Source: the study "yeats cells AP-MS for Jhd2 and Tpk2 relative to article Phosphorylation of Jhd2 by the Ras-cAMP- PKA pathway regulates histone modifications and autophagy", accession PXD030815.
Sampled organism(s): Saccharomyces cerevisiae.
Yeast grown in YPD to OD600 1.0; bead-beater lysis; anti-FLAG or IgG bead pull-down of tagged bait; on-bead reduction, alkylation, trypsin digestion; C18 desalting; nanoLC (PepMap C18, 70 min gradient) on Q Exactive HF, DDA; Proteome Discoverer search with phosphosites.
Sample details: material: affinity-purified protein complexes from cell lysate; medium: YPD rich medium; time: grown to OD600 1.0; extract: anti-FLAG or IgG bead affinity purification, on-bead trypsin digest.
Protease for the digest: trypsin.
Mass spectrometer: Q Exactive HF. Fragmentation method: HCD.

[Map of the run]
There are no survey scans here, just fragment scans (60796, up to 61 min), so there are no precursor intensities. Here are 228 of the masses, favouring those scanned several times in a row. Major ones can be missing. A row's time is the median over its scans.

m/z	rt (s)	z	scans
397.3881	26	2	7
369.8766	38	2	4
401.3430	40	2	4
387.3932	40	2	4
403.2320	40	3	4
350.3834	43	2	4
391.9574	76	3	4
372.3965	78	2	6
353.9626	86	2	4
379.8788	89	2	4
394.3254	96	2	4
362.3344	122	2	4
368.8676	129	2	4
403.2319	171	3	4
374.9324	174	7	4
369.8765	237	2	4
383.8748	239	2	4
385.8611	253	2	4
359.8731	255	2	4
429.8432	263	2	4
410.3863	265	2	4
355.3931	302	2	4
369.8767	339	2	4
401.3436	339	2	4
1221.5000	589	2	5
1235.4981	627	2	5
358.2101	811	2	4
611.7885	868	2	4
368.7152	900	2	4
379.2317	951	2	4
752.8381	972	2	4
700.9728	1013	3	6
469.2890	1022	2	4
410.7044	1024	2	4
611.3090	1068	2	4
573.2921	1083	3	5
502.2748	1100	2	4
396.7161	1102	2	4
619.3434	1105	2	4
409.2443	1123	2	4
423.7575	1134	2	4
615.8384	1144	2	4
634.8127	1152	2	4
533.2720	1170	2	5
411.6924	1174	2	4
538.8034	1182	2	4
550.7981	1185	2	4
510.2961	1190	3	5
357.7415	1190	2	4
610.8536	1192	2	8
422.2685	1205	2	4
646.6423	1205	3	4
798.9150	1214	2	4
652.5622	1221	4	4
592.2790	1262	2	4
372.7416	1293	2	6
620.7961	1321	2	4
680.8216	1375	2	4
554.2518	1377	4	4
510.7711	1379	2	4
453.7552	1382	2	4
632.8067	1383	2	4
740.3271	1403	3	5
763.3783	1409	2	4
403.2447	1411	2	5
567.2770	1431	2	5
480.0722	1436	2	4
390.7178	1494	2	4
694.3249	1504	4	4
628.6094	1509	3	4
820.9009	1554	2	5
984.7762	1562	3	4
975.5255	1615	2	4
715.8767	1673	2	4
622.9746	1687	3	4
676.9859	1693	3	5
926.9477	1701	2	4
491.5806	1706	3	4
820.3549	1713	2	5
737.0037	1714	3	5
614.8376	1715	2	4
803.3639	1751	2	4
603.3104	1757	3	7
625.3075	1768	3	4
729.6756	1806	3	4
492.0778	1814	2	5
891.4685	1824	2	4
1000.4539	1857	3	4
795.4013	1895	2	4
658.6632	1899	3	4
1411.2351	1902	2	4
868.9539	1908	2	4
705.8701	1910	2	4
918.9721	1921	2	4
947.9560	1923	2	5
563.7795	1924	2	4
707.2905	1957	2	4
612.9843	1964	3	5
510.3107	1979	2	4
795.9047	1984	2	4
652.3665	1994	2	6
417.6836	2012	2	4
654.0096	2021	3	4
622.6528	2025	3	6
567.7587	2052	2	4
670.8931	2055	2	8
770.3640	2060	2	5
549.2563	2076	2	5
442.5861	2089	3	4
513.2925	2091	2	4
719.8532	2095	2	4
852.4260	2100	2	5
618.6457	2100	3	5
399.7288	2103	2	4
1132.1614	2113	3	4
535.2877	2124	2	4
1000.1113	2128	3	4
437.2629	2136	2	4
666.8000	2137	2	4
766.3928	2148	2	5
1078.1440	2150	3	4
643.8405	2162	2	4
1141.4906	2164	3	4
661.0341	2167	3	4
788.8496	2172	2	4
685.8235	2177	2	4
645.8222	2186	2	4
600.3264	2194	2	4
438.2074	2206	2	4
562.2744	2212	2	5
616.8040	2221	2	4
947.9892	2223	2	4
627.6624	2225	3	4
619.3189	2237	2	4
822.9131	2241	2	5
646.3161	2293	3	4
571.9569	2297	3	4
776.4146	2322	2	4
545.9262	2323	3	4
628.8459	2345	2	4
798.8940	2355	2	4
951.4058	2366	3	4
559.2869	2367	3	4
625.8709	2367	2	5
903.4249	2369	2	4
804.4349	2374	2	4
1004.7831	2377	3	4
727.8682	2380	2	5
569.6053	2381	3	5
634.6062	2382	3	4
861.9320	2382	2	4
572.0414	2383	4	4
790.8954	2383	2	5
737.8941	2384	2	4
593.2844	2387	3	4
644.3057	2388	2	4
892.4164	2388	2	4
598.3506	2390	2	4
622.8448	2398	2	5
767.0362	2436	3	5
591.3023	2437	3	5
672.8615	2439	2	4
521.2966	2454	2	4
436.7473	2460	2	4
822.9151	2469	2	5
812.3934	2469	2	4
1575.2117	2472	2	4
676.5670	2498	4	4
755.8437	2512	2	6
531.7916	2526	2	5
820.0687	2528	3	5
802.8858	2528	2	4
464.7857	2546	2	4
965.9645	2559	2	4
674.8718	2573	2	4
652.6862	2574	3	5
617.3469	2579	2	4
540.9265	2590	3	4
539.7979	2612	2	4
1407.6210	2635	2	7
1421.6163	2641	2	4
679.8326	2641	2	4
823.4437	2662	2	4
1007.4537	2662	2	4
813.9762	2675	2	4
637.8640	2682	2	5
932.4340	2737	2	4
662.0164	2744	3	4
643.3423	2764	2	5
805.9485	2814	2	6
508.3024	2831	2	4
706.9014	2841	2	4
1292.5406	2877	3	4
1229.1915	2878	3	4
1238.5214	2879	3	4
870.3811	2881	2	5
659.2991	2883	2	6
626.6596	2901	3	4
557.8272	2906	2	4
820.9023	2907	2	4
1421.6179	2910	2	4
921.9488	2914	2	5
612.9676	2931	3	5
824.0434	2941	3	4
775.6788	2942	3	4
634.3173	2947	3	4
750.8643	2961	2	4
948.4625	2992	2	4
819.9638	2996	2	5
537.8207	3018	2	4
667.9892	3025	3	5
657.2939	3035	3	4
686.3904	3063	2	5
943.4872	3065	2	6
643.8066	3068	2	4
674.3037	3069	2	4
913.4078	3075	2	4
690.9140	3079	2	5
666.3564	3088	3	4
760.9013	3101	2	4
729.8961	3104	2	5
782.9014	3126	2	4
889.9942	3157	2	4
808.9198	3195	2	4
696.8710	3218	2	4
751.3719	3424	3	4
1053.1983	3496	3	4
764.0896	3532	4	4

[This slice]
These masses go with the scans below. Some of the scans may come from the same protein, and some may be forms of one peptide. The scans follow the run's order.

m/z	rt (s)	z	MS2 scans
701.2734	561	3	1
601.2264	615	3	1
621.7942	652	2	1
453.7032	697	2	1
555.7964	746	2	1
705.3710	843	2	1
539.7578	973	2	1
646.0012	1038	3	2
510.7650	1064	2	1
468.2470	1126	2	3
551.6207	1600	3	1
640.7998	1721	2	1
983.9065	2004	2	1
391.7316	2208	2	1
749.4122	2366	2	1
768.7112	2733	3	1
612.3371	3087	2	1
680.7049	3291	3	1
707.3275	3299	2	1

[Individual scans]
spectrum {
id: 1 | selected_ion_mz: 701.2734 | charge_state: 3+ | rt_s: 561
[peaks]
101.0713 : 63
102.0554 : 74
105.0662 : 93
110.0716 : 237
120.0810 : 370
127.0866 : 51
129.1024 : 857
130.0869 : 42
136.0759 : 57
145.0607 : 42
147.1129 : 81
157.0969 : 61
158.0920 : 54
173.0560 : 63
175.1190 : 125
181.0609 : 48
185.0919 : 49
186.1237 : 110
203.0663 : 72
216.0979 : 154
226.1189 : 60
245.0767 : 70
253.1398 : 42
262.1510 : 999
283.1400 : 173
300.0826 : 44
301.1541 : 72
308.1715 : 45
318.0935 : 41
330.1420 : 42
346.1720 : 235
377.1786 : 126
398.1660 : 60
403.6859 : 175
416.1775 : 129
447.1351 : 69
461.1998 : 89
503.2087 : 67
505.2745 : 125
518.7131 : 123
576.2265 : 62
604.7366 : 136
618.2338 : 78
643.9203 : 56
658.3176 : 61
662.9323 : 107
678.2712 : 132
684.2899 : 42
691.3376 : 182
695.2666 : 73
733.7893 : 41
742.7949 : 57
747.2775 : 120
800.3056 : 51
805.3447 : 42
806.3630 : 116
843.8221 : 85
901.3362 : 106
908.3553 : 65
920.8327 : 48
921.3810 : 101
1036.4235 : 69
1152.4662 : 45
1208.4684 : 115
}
Candidate peptides:
1. N[Deamidated]GKDSDEFGDDDDGEKDSR (98%)
Source protein: Ribosomal RNA-processing protein 12 (RRP12, Q12754)
Peak annotations: {"y1 +R": 175.1190, "y2 +S": 262.1510, "y3 +D": 377.1786, "y4 +K": 505.2745, "y4^2": 253.1398, "y6 +GE": 691.3376, "y6^2": 346.1720, "y7 +D": 806.3630, "y7^2": 403.6859, "y8^2 +D": 461.1998, "y9 +D": 1036.4235, "y9^2": 518.7131, "y10^2 +D": 576.2265, "y11 +G": 1208.4684, "y11^2": 604.7366, "y12^2 +F": 678.2712, "y13^2 +E": 742.7949, "y14^2 +D": 800.3056, "y15^2 +S": 843.8221, "y16^2 +D": 901.3362, "y17^3 +K": 643.9203, "y18^3 +G": 662.9323, "b2 +N[Deamidated]G": 173.0560, "b3 +K": 301.1541, "b4 +D": 416.1775, "b5 +S": 503.2087, "b6 +D": 618.2338, "b7 +E": 747.2775, "b17^2": 920.8327, "y1-17": 158.0920, "y13-18^2": 733.7893, "b3-18": 283.1400, "b4-18": 398.1660, "a2": 145.0607, "precursor-18^3": 695.2666, "internal-GK": 186.1237, "internal-DS": 203.0663, "internal-DE": 245.0767, "internal-DSD-18": 300.0826, "internal-DSD": 318.0935, "internal-DSDE": 447.1351, "immonium E": 102.0554, "immonium F": 120.0810}

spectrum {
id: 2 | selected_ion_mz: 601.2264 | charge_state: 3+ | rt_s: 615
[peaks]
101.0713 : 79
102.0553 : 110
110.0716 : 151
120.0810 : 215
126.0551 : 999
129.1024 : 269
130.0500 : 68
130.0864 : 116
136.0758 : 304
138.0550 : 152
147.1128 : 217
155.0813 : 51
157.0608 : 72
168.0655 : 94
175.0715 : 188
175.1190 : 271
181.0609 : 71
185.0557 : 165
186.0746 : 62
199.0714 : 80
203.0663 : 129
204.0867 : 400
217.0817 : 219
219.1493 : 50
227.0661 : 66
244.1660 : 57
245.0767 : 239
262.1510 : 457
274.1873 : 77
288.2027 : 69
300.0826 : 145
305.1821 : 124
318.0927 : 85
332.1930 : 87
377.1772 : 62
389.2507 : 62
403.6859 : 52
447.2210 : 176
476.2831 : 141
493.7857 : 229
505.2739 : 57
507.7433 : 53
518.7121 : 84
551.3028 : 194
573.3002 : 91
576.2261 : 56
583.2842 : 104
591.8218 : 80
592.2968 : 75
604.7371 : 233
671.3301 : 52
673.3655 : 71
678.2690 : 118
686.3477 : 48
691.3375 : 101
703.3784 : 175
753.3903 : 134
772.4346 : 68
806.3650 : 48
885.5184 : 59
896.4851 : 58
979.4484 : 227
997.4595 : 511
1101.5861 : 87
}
Against scan 1, this peptide measures about 300.14 Da lighter. The peaks in common include that scan's y4, y6, y7, y7^2, y9^2, y10^2, y11^2 and y12^2. Moved by the same mass: scan 1's b5 to 203.0663 (b2 here), b6 to 318.0927 (b3 here).
Candidate peptides:
1. DSDEFGDDDDGEKDSR (99%)
Source protein: Ribosomal RNA-processing protein 12 (RRP12, Q12754)
Peak annotations: {"y1 +R": 175.1190, "y2 +S": 262.1510, "y3 +D": 377.1772, "y4 +K": 505.2739, "y6 +GE": 691.3375, "y7 +D": 806.3650, "y7^2": 403.6859, "y9^2 +DD": 518.7121, "y10^2 +D": 576.2261, "y11^2 +G": 604.7371, "y12^2 +F": 678.2690, "b2 +DS": 203.0663, "b3 +D": 318.0927, "b2-18": 185.0557, "b3-18": 300.0826, "a2": 175.0715, "immonium E": 102.0553, "immonium F": 120.0810}

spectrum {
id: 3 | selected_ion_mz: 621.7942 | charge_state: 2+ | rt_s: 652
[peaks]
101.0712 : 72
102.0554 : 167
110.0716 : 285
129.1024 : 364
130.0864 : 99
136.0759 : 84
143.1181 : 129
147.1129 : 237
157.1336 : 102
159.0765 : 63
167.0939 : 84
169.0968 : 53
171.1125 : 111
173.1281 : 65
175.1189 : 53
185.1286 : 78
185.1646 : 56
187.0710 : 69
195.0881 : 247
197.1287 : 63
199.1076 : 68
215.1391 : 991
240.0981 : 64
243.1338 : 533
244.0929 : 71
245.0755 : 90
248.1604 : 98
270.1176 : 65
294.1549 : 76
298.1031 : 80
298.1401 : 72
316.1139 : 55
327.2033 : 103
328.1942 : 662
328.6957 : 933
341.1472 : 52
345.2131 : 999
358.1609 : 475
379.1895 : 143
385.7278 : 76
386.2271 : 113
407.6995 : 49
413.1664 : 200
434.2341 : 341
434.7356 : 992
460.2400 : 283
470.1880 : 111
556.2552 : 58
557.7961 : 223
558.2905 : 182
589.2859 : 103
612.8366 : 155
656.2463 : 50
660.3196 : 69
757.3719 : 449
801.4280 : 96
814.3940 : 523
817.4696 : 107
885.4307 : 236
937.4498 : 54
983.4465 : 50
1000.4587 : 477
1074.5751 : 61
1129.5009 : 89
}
Candidate peptides:
1. LEDAGPAEDPTK (99%)
Source protein: Transcription initiation factor IIF subunit alpha (TFG1, P41895)
Peak annotations: {"y1 +K": 147.1129, "y2 +T": 248.1604, "y3 +P": 345.2131, "y4 +D": 460.2400, "y5 +E": 589.2859, "y6 +A": 660.3196, "y7 +P": 757.3719, "y7^2": 379.1895, "y8 +G": 814.3940, "y8^2": 407.6995, "y9 +A": 885.4307, "y10 +D": 1000.4587, "y11 +E": 1129.5009, "b2 +LE": 243.1338, "b3 +D": 358.1609, "y1-18": 129.1024, "y1-17": 130.0864, "y3-18": 327.2033, "a2": 215.1391, "internal-DA-28": 159.0765, "internal-PA": 169.0968, "internal-PT-28": 171.1125, "internal-DA": 187.0710, "internal-PT": 199.1076, "internal-DAG": 244.0929, "internal-ED": 245.0755, "internal-EDA-18": 298.1031, "internal-PAE": 298.1401, "internal-EDA": 316.1139, "internal-DAGP": 341.1472, "internal-PAED": 413.1664, "immonium E": 102.0554}

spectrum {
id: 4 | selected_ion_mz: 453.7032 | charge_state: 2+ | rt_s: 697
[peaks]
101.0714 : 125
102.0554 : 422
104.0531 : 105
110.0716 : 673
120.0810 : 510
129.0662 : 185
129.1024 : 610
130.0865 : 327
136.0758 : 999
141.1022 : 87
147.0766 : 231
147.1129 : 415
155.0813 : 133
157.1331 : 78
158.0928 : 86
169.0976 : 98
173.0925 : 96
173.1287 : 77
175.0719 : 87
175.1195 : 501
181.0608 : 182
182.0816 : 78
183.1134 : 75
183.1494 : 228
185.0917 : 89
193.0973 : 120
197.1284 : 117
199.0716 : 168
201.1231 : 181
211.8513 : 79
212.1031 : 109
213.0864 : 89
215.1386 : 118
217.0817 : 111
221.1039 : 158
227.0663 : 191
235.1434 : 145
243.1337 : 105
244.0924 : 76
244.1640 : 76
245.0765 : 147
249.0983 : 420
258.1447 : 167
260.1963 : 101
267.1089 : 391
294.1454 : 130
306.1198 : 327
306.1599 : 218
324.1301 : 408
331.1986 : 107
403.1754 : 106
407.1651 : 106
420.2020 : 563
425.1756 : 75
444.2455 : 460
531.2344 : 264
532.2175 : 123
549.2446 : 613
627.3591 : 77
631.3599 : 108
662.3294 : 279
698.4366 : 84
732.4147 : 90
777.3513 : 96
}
Candidate peptides:
1. EDLENMR (99%)
Source protein: Transcription initiation factor IIF subunit alpha (TFG1, P41895)
Peak annotations: {"y1 +R": 175.1195, "y2 +M": 306.1599, "y3 +N": 420.2020, "y4 +E": 549.2446, "y5 +L": 662.3294, "y6 +D": 777.3513, "b2 +ED": 245.0765, "y1-17": 158.0928, "y3-17": 403.1754, "y4-18": 531.2344, "y4-17": 532.2175, "b2-18": 227.0663, "a1": 102.0554, "a2": 217.0817, "immonium M": 104.0531}

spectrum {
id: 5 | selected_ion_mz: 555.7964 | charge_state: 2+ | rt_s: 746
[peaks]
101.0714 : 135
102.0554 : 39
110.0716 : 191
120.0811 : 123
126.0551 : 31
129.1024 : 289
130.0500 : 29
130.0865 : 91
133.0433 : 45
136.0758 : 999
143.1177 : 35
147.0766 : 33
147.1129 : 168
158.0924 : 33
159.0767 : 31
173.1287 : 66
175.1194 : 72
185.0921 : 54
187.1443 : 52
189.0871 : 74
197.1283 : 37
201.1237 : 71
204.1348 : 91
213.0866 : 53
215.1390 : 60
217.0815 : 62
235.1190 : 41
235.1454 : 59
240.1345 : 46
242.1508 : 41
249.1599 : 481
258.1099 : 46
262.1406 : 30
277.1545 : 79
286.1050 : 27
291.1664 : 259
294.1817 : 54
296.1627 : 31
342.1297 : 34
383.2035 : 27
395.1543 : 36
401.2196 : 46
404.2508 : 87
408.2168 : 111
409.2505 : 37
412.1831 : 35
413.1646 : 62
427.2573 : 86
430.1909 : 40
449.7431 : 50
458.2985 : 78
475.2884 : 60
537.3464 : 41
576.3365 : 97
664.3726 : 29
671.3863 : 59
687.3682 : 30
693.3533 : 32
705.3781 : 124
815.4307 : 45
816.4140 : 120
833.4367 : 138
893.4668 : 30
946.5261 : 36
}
Candidate peptides:
1. YLQETAISGK isolated at M+1 (99%)
Source protein: DNA-directed RNA polymerase III subunit RPC3 (RPC82, P32349)
Peak annotations: {"y1 +K": 147.1129, "y2 +G": 204.1348, "y3 +S": 291.1664, "y4 +I": 404.2508, "y5 +A": 475.2884, "y6 +T": 576.3365, "y7 +E": 705.3781, "y8 +Q": 833.4367, "y9 +L": 946.5261, "b2 +YL": 277.1545, "y1-18": 129.1024, "y1-17": 130.0865, "y7-18": 687.3682, "y8-18": 815.4307, "y8-17": 816.4140, "y8-18^2": 408.2168, "a2": 249.1599, "internal-IS-28": 173.1287, "internal-IS": 201.1237, "internal-LQ": 242.1508, "internal-QE": 258.1099, "internal-QETA": 430.1909, "immonium Q": 101.0714, "immonium E": 102.0554, "immonium Y": 136.0758}

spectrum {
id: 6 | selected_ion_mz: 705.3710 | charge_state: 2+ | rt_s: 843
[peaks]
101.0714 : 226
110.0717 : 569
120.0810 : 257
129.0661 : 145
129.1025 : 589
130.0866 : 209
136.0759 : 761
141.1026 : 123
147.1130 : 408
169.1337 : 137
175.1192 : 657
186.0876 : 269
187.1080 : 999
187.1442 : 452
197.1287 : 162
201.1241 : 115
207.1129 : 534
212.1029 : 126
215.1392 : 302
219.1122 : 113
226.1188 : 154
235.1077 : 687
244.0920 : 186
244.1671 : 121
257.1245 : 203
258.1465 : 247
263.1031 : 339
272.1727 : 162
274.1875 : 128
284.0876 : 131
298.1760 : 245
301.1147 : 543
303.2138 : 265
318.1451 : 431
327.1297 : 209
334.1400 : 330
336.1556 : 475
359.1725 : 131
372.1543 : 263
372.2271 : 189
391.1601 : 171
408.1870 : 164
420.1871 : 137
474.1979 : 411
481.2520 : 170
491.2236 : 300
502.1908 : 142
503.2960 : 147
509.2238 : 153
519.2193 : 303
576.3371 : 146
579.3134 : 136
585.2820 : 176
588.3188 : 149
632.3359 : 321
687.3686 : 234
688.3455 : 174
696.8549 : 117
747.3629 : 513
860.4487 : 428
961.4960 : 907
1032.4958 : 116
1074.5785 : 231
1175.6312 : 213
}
Candidate peptides:
1. YATLTIDEAEKR (90%)
Source protein: Transcription initiation factor IIF subunit alpha (TFG1, P41895)
Peak annotations: {"y1 +R": 175.1192, "y2 +K": 303.2138, "y4 +AE": 503.2960, "y5 +E": 632.3359, "y6 +D": 747.3629, "y7 +I": 860.4487, "y8 +T": 961.4960, "y8^2": 481.2520, "y9 +L": 1074.5785, "y10 +T": 1175.6312, "y10^2": 588.3188, "b2 +YA": 235.1077, "b3 +T": 336.1556, "y10-18^2": 579.3134, "b3-18": 318.1451, "a2": 207.1129, "precursor-17^2": 696.8549, "immonium Y": 136.0759}

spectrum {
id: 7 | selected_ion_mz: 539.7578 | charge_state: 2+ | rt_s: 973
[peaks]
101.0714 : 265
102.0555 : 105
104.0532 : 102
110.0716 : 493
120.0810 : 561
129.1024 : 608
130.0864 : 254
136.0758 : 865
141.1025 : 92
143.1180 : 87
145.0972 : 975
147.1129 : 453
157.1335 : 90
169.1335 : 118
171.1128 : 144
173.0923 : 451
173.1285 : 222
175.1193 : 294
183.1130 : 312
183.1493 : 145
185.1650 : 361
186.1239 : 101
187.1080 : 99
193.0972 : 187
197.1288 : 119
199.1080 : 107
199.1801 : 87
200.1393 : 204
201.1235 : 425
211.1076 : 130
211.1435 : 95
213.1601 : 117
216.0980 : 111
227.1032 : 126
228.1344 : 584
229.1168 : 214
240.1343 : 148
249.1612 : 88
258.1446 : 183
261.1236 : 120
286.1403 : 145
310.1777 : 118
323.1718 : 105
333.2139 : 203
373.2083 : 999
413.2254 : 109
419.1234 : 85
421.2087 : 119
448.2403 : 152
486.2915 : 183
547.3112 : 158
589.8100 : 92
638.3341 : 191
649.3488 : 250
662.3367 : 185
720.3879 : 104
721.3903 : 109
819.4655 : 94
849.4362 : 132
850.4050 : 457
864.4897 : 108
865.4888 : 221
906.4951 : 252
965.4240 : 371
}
Candidate peptides:
1. IDGMDVDSVK (99%)
Source protein: DNA-directed RNA polymerase III subunit RPC3 (RPC82, P32349)
Peak annotations: {"y1 +K": 147.1129, "y3 +SV": 333.2139, "y4 +D": 448.2403, "y5 +V": 547.3112, "y6 +D": 662.3367, "y8 +GM": 850.4050, "y9 +D": 965.4240, "b2 +ID": 229.1168, "b3 +G": 286.1403, "y1-18": 129.1024, "y1-17": 130.0864, "b2-18": 211.1076, "a2": 201.1235, "a3": 258.1446, "internal-DGMD": 419.1234, "immonium M": 104.0532}

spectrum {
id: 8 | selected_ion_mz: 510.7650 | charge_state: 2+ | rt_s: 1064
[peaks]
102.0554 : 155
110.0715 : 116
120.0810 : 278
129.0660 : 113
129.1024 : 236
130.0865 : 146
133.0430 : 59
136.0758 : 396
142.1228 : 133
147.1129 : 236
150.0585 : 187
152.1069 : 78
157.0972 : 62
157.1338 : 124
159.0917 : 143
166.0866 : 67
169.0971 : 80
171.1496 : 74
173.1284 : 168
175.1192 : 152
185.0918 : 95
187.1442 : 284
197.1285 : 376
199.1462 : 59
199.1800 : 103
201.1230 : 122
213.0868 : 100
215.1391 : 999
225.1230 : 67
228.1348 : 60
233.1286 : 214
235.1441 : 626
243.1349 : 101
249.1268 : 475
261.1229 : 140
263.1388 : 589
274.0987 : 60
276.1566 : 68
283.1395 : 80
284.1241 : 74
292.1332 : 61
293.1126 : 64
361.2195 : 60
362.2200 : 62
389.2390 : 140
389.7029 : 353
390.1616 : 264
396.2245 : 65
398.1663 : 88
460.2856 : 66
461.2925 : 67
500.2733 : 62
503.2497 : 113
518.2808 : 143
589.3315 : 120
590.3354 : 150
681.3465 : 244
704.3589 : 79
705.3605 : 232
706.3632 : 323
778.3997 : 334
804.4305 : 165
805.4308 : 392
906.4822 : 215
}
Candidate peptides:
1. EIPYELEK (99%)
Source protein: Serine hydroxymethyltransferase, mitochondrial (SHM1, P37292)
Peak annotations: {"y1 +K": 147.1129, "y2 +E": 276.1566, "y3 +L": 389.2390, "y4 +E": 518.2808, "y5 +Y": 681.3465, "y6 +P": 778.3997, "y6^2": 389.7029, "b2 +EI": 243.1349, "b4 +PY": 503.2497, "y1-18": 129.1024, "y1-17": 130.0865, "y4-18": 500.2733, "b2-18": 225.1230, "a1": 102.0554, "a2": 215.1391, "immonium Y": 136.0758}

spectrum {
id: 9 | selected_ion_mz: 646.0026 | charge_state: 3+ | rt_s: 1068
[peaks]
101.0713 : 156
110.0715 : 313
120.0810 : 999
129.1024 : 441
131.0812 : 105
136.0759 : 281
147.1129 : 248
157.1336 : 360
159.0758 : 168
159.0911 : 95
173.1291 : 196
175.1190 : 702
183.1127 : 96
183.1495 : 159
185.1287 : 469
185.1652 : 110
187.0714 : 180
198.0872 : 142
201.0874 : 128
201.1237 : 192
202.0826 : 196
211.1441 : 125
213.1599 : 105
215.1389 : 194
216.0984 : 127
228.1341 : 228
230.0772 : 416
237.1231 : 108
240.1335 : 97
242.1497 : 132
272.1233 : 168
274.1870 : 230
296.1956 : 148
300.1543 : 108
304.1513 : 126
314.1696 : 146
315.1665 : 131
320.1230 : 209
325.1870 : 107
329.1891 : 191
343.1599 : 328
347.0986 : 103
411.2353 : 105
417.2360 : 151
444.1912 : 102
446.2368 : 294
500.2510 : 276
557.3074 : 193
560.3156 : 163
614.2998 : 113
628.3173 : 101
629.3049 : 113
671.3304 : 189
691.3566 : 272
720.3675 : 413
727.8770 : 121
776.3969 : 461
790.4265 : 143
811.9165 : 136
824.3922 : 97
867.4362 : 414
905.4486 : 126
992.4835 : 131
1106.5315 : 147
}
Candidate peptides:
1. LAEAPLNLDNPSSERPGR (99%)
Source protein: Ribosomal RNA-processing protein 12 (RRP12, Q12754)
Peak annotations: {"y1 +R": 175.1190, "y3 +PG": 329.1891, "y9^2": 500.2510, "y11^2 +LD": 614.2998, "y12^2 +N": 671.3304, "y13^2 +L": 727.8770, "y14^2 +P": 776.3969, "y15^2 +A": 811.9165, "b2 +LA": 185.1287, "b3 +E": 314.1696, "y8-18": 867.4362, "a2": 157.1336, "internal-AEA": 272.1233, "internal-PLN": 325.1870, "internal-NLD": 343.1599}

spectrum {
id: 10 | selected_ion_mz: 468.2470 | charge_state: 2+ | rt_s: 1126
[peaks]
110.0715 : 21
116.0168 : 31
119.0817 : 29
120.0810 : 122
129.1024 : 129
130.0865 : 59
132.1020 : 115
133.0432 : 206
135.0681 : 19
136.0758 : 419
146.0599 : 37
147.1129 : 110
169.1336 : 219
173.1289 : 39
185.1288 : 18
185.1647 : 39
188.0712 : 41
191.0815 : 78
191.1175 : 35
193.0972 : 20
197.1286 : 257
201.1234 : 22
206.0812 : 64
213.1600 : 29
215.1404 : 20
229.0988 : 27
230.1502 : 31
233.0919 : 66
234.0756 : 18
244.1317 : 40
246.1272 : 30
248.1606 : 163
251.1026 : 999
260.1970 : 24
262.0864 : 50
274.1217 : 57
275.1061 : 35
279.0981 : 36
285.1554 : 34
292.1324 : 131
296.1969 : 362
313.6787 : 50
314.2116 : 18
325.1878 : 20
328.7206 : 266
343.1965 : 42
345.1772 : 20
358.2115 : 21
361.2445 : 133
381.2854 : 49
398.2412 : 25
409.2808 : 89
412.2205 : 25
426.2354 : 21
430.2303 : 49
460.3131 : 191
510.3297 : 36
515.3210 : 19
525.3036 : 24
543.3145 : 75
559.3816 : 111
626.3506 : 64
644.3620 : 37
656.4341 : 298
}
Candidate peptides:
1. KDVSLTC[Carbamidomethyl]L (90%)
Peak annotations: {"y1 +L": 132.1020, "y2 +C[Carbamidomethyl]": 292.1324, "b2 +KD": 244.1317, "b3 +V": 343.1965, "b4 +S": 430.2303, "b5 +L": 543.3145, "b6 +T": 644.3620, "y2-18": 274.1217, "b3-18": 325.1878, "b4-18": 412.2205, "b5-18": 525.3036, "b6-18": 626.3506, "b6-18^2": 313.6787, "a5": 515.3210, "immonium C(cam)": 133.0432}

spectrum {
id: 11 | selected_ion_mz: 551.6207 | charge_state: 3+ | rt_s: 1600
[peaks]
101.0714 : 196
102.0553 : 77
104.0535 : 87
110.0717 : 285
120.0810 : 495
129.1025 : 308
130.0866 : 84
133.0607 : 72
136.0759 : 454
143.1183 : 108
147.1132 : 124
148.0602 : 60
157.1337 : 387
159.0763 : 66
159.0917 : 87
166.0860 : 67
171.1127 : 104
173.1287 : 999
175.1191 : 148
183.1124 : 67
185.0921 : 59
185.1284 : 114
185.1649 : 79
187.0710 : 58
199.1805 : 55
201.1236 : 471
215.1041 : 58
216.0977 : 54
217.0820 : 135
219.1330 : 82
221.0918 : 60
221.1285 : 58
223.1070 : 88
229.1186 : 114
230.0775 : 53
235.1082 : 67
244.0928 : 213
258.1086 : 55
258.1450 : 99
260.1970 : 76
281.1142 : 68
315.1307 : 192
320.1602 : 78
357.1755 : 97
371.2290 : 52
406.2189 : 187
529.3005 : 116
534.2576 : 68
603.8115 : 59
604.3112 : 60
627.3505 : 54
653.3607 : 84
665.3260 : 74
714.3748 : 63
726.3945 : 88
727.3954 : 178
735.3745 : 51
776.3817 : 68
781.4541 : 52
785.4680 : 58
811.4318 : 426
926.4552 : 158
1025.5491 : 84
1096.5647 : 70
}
Candidate peptides:
1. SLLDQAVDPSTHEIK (99%)
Source protein: Ribosomal RNA-processing protein 12 (RRP12, Q12754)
Peak annotations: {"y1 +K": 147.1132, "y2 +I": 260.1970, "y5 +THE": 627.3505, "y6 +S": 714.3748, "y7 +P": 811.4318, "y7^2": 406.2189, "y8 +D": 926.4552, "y10 +AV": 1096.5647, "b2 +SL": 201.1236, "b7": 727.3954, "y1-18": 129.1025, "y1-17": 130.0866, "y3-18": 371.2290, "y11-18^2": 603.8115, "b2-18": 183.1124, "a2": 173.1287, "internal-DQA": 315.1307, "internal-LDQ": 357.1755, "internal-PSTHEI": 665.3260, "immonium Q": 101.0714, "immonium E": 102.0553, "immonium H": 110.0717, "y11-18^2 isotope": 604.3112}

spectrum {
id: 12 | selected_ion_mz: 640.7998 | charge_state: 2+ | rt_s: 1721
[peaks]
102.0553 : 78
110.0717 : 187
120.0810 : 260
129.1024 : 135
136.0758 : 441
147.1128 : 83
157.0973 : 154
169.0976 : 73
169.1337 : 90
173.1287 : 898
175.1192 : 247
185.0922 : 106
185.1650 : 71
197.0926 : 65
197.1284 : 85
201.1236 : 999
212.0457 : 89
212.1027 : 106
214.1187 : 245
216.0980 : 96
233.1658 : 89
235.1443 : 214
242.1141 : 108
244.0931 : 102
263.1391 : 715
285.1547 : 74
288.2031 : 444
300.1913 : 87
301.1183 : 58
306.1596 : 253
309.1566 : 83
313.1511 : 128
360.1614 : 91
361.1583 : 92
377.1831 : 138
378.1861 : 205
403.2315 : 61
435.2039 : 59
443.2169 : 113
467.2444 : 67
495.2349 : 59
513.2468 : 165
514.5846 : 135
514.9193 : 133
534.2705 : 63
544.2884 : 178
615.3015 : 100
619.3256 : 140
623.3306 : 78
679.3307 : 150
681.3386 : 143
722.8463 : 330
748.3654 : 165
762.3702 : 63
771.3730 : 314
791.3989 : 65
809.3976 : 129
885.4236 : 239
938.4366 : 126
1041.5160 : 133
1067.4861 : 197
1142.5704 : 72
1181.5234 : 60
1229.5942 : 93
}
Candidate peptides:
1. VNEEQFMDLR (99%)
Source protein: Ribosomal RNA-processing protein 12 (RRP12, Q12754)
Peak annotations: {"y1 +R": 175.1192, "y2 +L": 288.2031, "y3 +D": 403.2315, "y4 +M": 534.2705, "y5 +F": 681.3386, "y6 +Q": 809.3976, "y7 +E": 938.4366, "y8 +E": 1067.4861, "y9 +N": 1181.5234, "b2 +VN": 214.1187, "b2-17": 197.0926, "immonium E": 102.0553, "immonium F": 120.0810}

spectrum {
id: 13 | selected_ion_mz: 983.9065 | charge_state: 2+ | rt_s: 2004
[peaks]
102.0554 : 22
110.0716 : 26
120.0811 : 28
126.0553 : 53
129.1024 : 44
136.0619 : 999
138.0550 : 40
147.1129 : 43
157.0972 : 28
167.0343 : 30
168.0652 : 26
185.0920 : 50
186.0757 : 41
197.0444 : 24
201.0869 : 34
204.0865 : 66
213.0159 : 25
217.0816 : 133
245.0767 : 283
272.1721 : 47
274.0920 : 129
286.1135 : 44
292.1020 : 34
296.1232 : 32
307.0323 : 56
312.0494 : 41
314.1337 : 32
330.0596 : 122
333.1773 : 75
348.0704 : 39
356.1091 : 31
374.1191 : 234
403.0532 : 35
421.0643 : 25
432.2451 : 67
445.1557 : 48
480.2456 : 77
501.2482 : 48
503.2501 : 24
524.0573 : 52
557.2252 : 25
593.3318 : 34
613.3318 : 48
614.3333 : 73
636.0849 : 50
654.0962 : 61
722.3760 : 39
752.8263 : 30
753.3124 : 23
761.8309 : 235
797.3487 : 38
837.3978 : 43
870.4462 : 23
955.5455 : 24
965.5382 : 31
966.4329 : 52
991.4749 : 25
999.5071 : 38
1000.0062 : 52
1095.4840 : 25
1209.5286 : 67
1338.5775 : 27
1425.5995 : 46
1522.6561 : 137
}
Candidate peptides:
1. DEEAPSENEEDELFGEK (99%)
Source protein: Transcription initiation factor IIF subunit alpha (TFG1, P41895)
Peak annotations: {"y1 +K": 147.1129, "y3 +GE": 333.1773, "y4 +F": 480.2456, "y5 +L": 593.3318, "y6 +E": 722.3760, "y7 +D": 837.3978, "y8 +E": 966.4329, "y9 +E": 1095.4840, "y10 +N": 1209.5286, "y11 +E": 1338.5775, "y12 +S": 1425.5995, "y13 +P": 1522.6561, "y13^2": 761.8309, "y14^2 +A": 797.3487, "b2 +DE": 245.0767, "b3 +E": 374.1191, "b4 +A": 445.1557, "y1-18": 129.1024, "y13-18^2": 752.8263, "y13-17^2": 753.3124, "b3-18": 356.1091, "a2": 217.0816, "internal-PSE-18": 296.1232, "internal-PSE": 314.1337, "immonium E": 102.0554, "immonium F": 120.0811}

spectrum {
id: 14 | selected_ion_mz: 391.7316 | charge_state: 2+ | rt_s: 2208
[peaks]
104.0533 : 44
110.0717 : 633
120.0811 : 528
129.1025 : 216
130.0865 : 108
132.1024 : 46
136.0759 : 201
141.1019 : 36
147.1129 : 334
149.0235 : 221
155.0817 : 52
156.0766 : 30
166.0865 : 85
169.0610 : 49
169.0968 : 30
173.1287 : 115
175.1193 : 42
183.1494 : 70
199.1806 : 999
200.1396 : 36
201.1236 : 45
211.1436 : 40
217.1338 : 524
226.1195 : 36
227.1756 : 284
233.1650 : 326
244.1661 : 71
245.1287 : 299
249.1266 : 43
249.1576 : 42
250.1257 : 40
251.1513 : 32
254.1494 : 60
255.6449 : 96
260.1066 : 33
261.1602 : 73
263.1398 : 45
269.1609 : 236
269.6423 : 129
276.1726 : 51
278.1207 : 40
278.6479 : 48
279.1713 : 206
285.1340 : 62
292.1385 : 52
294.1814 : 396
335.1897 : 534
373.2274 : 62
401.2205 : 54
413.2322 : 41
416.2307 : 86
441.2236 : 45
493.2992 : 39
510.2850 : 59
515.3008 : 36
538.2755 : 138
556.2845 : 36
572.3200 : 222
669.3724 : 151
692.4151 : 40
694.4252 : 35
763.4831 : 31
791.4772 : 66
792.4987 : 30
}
Candidate peptides:
1. IPGVFHI (99%)
Source protein: Ribosomal RNA-processing protein 12 (RRP12, Q12754)
Peak annotations: {"y1 +I": 132.1024, "y2 +H": 269.1609, "y3 +F": 416.2307, "y4 +V": 515.3008, "y5 +G": 572.3200, "y6 +P": 669.3724, "y6^2": 335.1897, "b2 +IP": 211.1436, "y2-18": 251.1513, "a2": 183.1494, "internal-PGV": 254.1494, "internal-PGVF": 401.2205, "internal-GVFH": 441.2236, "internal-PGVFH": 538.2755, "immonium H": 110.0717, "immonium F": 120.0811}

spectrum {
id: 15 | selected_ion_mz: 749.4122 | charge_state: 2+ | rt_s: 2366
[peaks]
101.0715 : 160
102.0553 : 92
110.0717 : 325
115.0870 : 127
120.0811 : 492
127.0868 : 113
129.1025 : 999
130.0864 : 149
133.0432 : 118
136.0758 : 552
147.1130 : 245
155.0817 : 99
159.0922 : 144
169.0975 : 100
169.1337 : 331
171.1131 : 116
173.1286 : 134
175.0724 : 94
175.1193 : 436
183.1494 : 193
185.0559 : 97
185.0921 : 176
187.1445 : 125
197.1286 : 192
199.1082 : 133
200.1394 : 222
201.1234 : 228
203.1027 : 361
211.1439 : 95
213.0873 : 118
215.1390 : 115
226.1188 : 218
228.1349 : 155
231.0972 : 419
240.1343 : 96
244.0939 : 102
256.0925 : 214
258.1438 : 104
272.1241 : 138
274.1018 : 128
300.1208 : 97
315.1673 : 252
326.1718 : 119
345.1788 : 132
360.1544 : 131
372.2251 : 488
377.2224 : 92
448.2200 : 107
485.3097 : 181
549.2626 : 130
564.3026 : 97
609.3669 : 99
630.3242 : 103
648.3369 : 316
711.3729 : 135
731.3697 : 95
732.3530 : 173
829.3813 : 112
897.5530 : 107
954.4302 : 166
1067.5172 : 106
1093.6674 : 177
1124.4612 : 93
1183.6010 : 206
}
Candidate peptides:
1. TESSPVEALVLPQK (90%)
Source protein: Regulator of Ty1 transposition protein 103 (RTT103, Q05543)
Peak annotations: {"y1 +K": 147.1130, "y3 +PQ": 372.2251, "y4 +L": 485.3097, "y8": 897.5530, "y10 +PV": 1093.6674, "b2 +TE": 231.0972, "y1-18": 129.1025, "y1-17": 130.0864, "y2-17": 258.1438, "b2-18": 213.0873, "b3-18": 300.1208, "a2": 203.1027, "internal-SSP": 272.1241, "internal-PVE": 326.1718, "internal-PVEALV": 609.3669, "immonium Q": 101.0715, "immonium E": 102.0553}

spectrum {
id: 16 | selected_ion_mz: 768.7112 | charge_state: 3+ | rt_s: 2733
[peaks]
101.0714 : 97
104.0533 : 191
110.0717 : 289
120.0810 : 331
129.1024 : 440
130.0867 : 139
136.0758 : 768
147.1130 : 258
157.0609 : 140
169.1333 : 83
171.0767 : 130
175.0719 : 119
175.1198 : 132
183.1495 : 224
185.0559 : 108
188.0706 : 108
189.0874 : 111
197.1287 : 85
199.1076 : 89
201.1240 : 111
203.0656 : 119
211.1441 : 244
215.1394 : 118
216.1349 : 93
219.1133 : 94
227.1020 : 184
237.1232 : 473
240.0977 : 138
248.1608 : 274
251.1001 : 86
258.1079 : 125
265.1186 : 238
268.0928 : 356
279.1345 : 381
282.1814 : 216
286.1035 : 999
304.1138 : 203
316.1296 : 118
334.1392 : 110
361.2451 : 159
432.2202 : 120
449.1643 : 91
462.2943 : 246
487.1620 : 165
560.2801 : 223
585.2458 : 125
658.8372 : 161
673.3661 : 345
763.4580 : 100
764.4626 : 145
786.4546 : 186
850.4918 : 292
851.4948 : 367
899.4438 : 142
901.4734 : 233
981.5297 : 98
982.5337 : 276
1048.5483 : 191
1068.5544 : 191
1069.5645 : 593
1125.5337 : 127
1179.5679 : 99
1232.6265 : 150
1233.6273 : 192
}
Candidate peptides:
1. VSKPVSEGDPEMFDILQQER (90%)
Source protein: Serine hydroxymethyltransferase, mitochondrial (SHM1, P37292)
Peak annotations: {"y1 +R": 175.1198, "y3 +QE": 432.2202, "y4 +Q": 560.2801, "y5 +L": 673.3661, "y6 +I": 786.4546, "y7 +D": 901.4734, "y8 +F": 1048.5483, "y9 +M": 1179.5679, "b9": 899.4438, "b11 +PE": 1125.5337, "immonium Q": 101.0714, "immonium M": 104.0533, "immonium F": 120.0810}

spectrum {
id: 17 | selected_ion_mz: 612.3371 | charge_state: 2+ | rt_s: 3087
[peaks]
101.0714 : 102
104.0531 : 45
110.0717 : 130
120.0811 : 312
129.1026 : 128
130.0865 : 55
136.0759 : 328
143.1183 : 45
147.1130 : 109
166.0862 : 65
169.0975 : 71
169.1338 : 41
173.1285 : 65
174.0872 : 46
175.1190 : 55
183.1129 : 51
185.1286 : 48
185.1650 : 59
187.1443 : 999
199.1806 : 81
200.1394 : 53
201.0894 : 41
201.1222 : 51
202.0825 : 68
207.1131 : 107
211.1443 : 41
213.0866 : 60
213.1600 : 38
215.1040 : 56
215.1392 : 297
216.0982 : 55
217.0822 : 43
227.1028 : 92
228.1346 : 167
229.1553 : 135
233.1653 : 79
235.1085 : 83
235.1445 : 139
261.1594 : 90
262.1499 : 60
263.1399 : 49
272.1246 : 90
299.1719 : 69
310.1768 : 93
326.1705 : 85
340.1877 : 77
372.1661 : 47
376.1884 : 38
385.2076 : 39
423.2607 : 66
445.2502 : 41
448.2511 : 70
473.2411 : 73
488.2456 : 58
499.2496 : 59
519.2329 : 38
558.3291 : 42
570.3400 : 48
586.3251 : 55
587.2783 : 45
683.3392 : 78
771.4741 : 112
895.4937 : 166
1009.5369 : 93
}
Candidate peptides:
1. TLNPDLFLYK (99%)
Source protein: DNA-directed RNA polymerase III subunit RPC3 (RPC82, P32349)
Peak annotations: {"y1 +K": 147.1130, "y2 +Y": 310.1768, "y3 +L": 423.2607, "y7": 895.4937, "y7^2": 448.2511, "y8 +N": 1009.5369, "b2 +TL": 215.1392, "y1-18": 129.1026, "y1-17": 130.0865, "a2": 187.1443, "internal-LN-28": 200.1394, "internal-PD": 213.0866, "internal-LN": 228.1346, "internal-LF-28": 233.1653, "internal-LF": 261.1594, "internal-PDL": 326.1705, "internal-DLF": 376.1884, "internal-PDLF": 473.2411, "internal-PDLFL": 586.3251, "immonium F": 120.0811, "immonium Y": 136.0759}

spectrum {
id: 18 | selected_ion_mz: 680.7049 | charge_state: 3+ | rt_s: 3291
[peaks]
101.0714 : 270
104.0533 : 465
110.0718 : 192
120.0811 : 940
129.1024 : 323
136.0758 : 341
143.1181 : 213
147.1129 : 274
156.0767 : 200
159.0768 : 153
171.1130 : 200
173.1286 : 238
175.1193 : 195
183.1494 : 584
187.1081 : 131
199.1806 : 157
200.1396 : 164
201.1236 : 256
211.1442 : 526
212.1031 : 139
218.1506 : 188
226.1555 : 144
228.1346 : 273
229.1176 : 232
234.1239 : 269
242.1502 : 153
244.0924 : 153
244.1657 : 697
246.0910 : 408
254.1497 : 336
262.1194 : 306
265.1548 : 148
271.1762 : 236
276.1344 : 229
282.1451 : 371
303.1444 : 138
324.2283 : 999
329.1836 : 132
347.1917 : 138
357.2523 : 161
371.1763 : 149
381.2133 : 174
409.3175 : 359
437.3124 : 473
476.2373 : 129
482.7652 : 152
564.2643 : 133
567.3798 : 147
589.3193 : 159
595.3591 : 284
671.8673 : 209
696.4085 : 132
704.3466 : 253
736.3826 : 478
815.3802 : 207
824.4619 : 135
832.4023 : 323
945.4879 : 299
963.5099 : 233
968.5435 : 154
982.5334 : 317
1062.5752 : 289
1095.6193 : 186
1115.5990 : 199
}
Candidate peptides:
1. IRDPLTQTGLLQDLEEAK (99%)
Source protein: DNA-directed RNA polymerase III subunit RPC3 (RPC82, P32349)
Peak annotations: {"y1 +K": 147.1129, "y2 +A": 218.1506, "y3 +E": 347.1917, "y4 +E": 476.2373, "y5 +L": 589.3193, "y6 +D": 704.3466, "y7 +Q": 832.4023, "y8 +L": 945.4879, "y10 +GL": 1115.5990, "b5": 595.3591, "b6 +T": 696.4085, "b7 +Q": 824.4619, "b9 +TG": 982.5334, "b10 +L": 1095.6193, "y1-18": 129.1024, "y2-18": 200.1396, "y2-17": 201.1236, "y3-18": 329.1836, "y7-17": 815.3802, "b9-18^2": 482.7652, "immonium Q": 101.0714}

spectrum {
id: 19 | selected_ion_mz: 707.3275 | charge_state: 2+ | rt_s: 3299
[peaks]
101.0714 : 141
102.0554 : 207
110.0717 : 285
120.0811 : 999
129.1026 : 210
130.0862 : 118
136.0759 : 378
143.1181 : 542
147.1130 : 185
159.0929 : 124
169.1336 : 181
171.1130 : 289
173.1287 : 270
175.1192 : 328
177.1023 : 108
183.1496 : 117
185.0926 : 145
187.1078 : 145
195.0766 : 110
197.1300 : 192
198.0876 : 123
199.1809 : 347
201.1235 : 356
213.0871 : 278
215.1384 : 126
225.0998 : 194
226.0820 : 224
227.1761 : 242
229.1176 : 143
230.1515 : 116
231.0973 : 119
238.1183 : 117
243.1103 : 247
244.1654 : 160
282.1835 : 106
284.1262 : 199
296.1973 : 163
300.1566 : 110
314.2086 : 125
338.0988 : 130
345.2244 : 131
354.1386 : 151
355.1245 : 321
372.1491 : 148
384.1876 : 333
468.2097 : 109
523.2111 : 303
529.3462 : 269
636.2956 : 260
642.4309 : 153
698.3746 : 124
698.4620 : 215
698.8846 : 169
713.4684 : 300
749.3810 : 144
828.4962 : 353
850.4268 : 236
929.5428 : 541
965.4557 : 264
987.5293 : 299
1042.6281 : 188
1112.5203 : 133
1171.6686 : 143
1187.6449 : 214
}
Candidate peptides:
1. ETAFDTLIC[Carbamidomethyl]MGR (99%)
Source protein: Ribosomal RNA-processing protein 12 (RRP12, Q12754)
Peak annotations: {"y1 +R": 175.1192, "y4 +C[Carbamidomethyl]MG": 523.2111, "y5 +I": 636.2956, "y6 +L": 749.3810, "y7 +T": 850.4268, "y8 +D": 965.4557, "y9 +F": 1112.5203, "b2 +ET": 231.0973, "b2-18": 213.0871, "b3-18": 284.1262, "a1": 102.0554, "immonium F": 120.0811}

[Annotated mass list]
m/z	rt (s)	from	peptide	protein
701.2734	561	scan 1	N[Deamidated]GKDSDEFGDDDDGEKDSR	RRP12
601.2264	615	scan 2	DSDEFGDDDDGEKDSR	RRP12
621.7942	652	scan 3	LEDAGPAEDPTK	TFG1
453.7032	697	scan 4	EDLENMR	TFG1
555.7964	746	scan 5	YLQETAISGK isolated at M+1	RPC82
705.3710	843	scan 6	YATLTIDEAEKR	TFG1
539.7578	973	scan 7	IDGMDVDSVK	RPC82
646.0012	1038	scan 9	LAEAPLNLDNPSSERPGR	RRP12
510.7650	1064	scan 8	EIPYELEK	SHM1
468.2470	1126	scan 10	KDVSLTC[Carbamidomethyl]L	-
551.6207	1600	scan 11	SLLDQAVDPSTHEIK	RRP12
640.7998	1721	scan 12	VNEEQFMDLR	RRP12
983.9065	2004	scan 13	DEEAPSENEEDELFGEK	TFG1
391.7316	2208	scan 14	IPGVFHI	RRP12
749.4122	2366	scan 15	TESSPVEALVLPQK	RTT103
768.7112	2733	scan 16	VSKPVSEGDPEMFDILQQER	SHM1
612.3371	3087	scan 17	TLNPDLFLYK	RPC82
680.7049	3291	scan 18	IRDPLTQTGLLQDLEEAK	RPC82
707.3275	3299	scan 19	ETAFDTLIC[Carbamidomethyl]MGR	RRP12

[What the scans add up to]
- Scans 1, 2, 9, 11, 12, 14 and 19: 7 peptides of Ribosomal RNA-processing protein 12 (RRP12, Q12754). These scans cover residues 65-79, 354-360, 464-473, 493-510, 843-854 and 1182-1200 of its 1228 residues.
- Scans 3, 4, 6 and 13: 4 peptides of Transcription initiation factor IIF subunit alpha (TFG1, P41895). These scans cover residues 109-115, 273-284, 401-412 and 510-526 of its 735 residues.
- Scans 5, 7, 17 and 18: 4 peptides of DNA-directed RNA polymerase III subunit RPC3 (RPC82, P32349). These scans cover residues 41-50, 83-92, 106-115 and 326-343 of its 654 residues.
- Scans 8 and 16: 2 peptides of Serine hydroxymethyltransferase, mitochondrial (SHM1, P37292). These scans cover residues 29-48 and 290-297 of its 490 residues.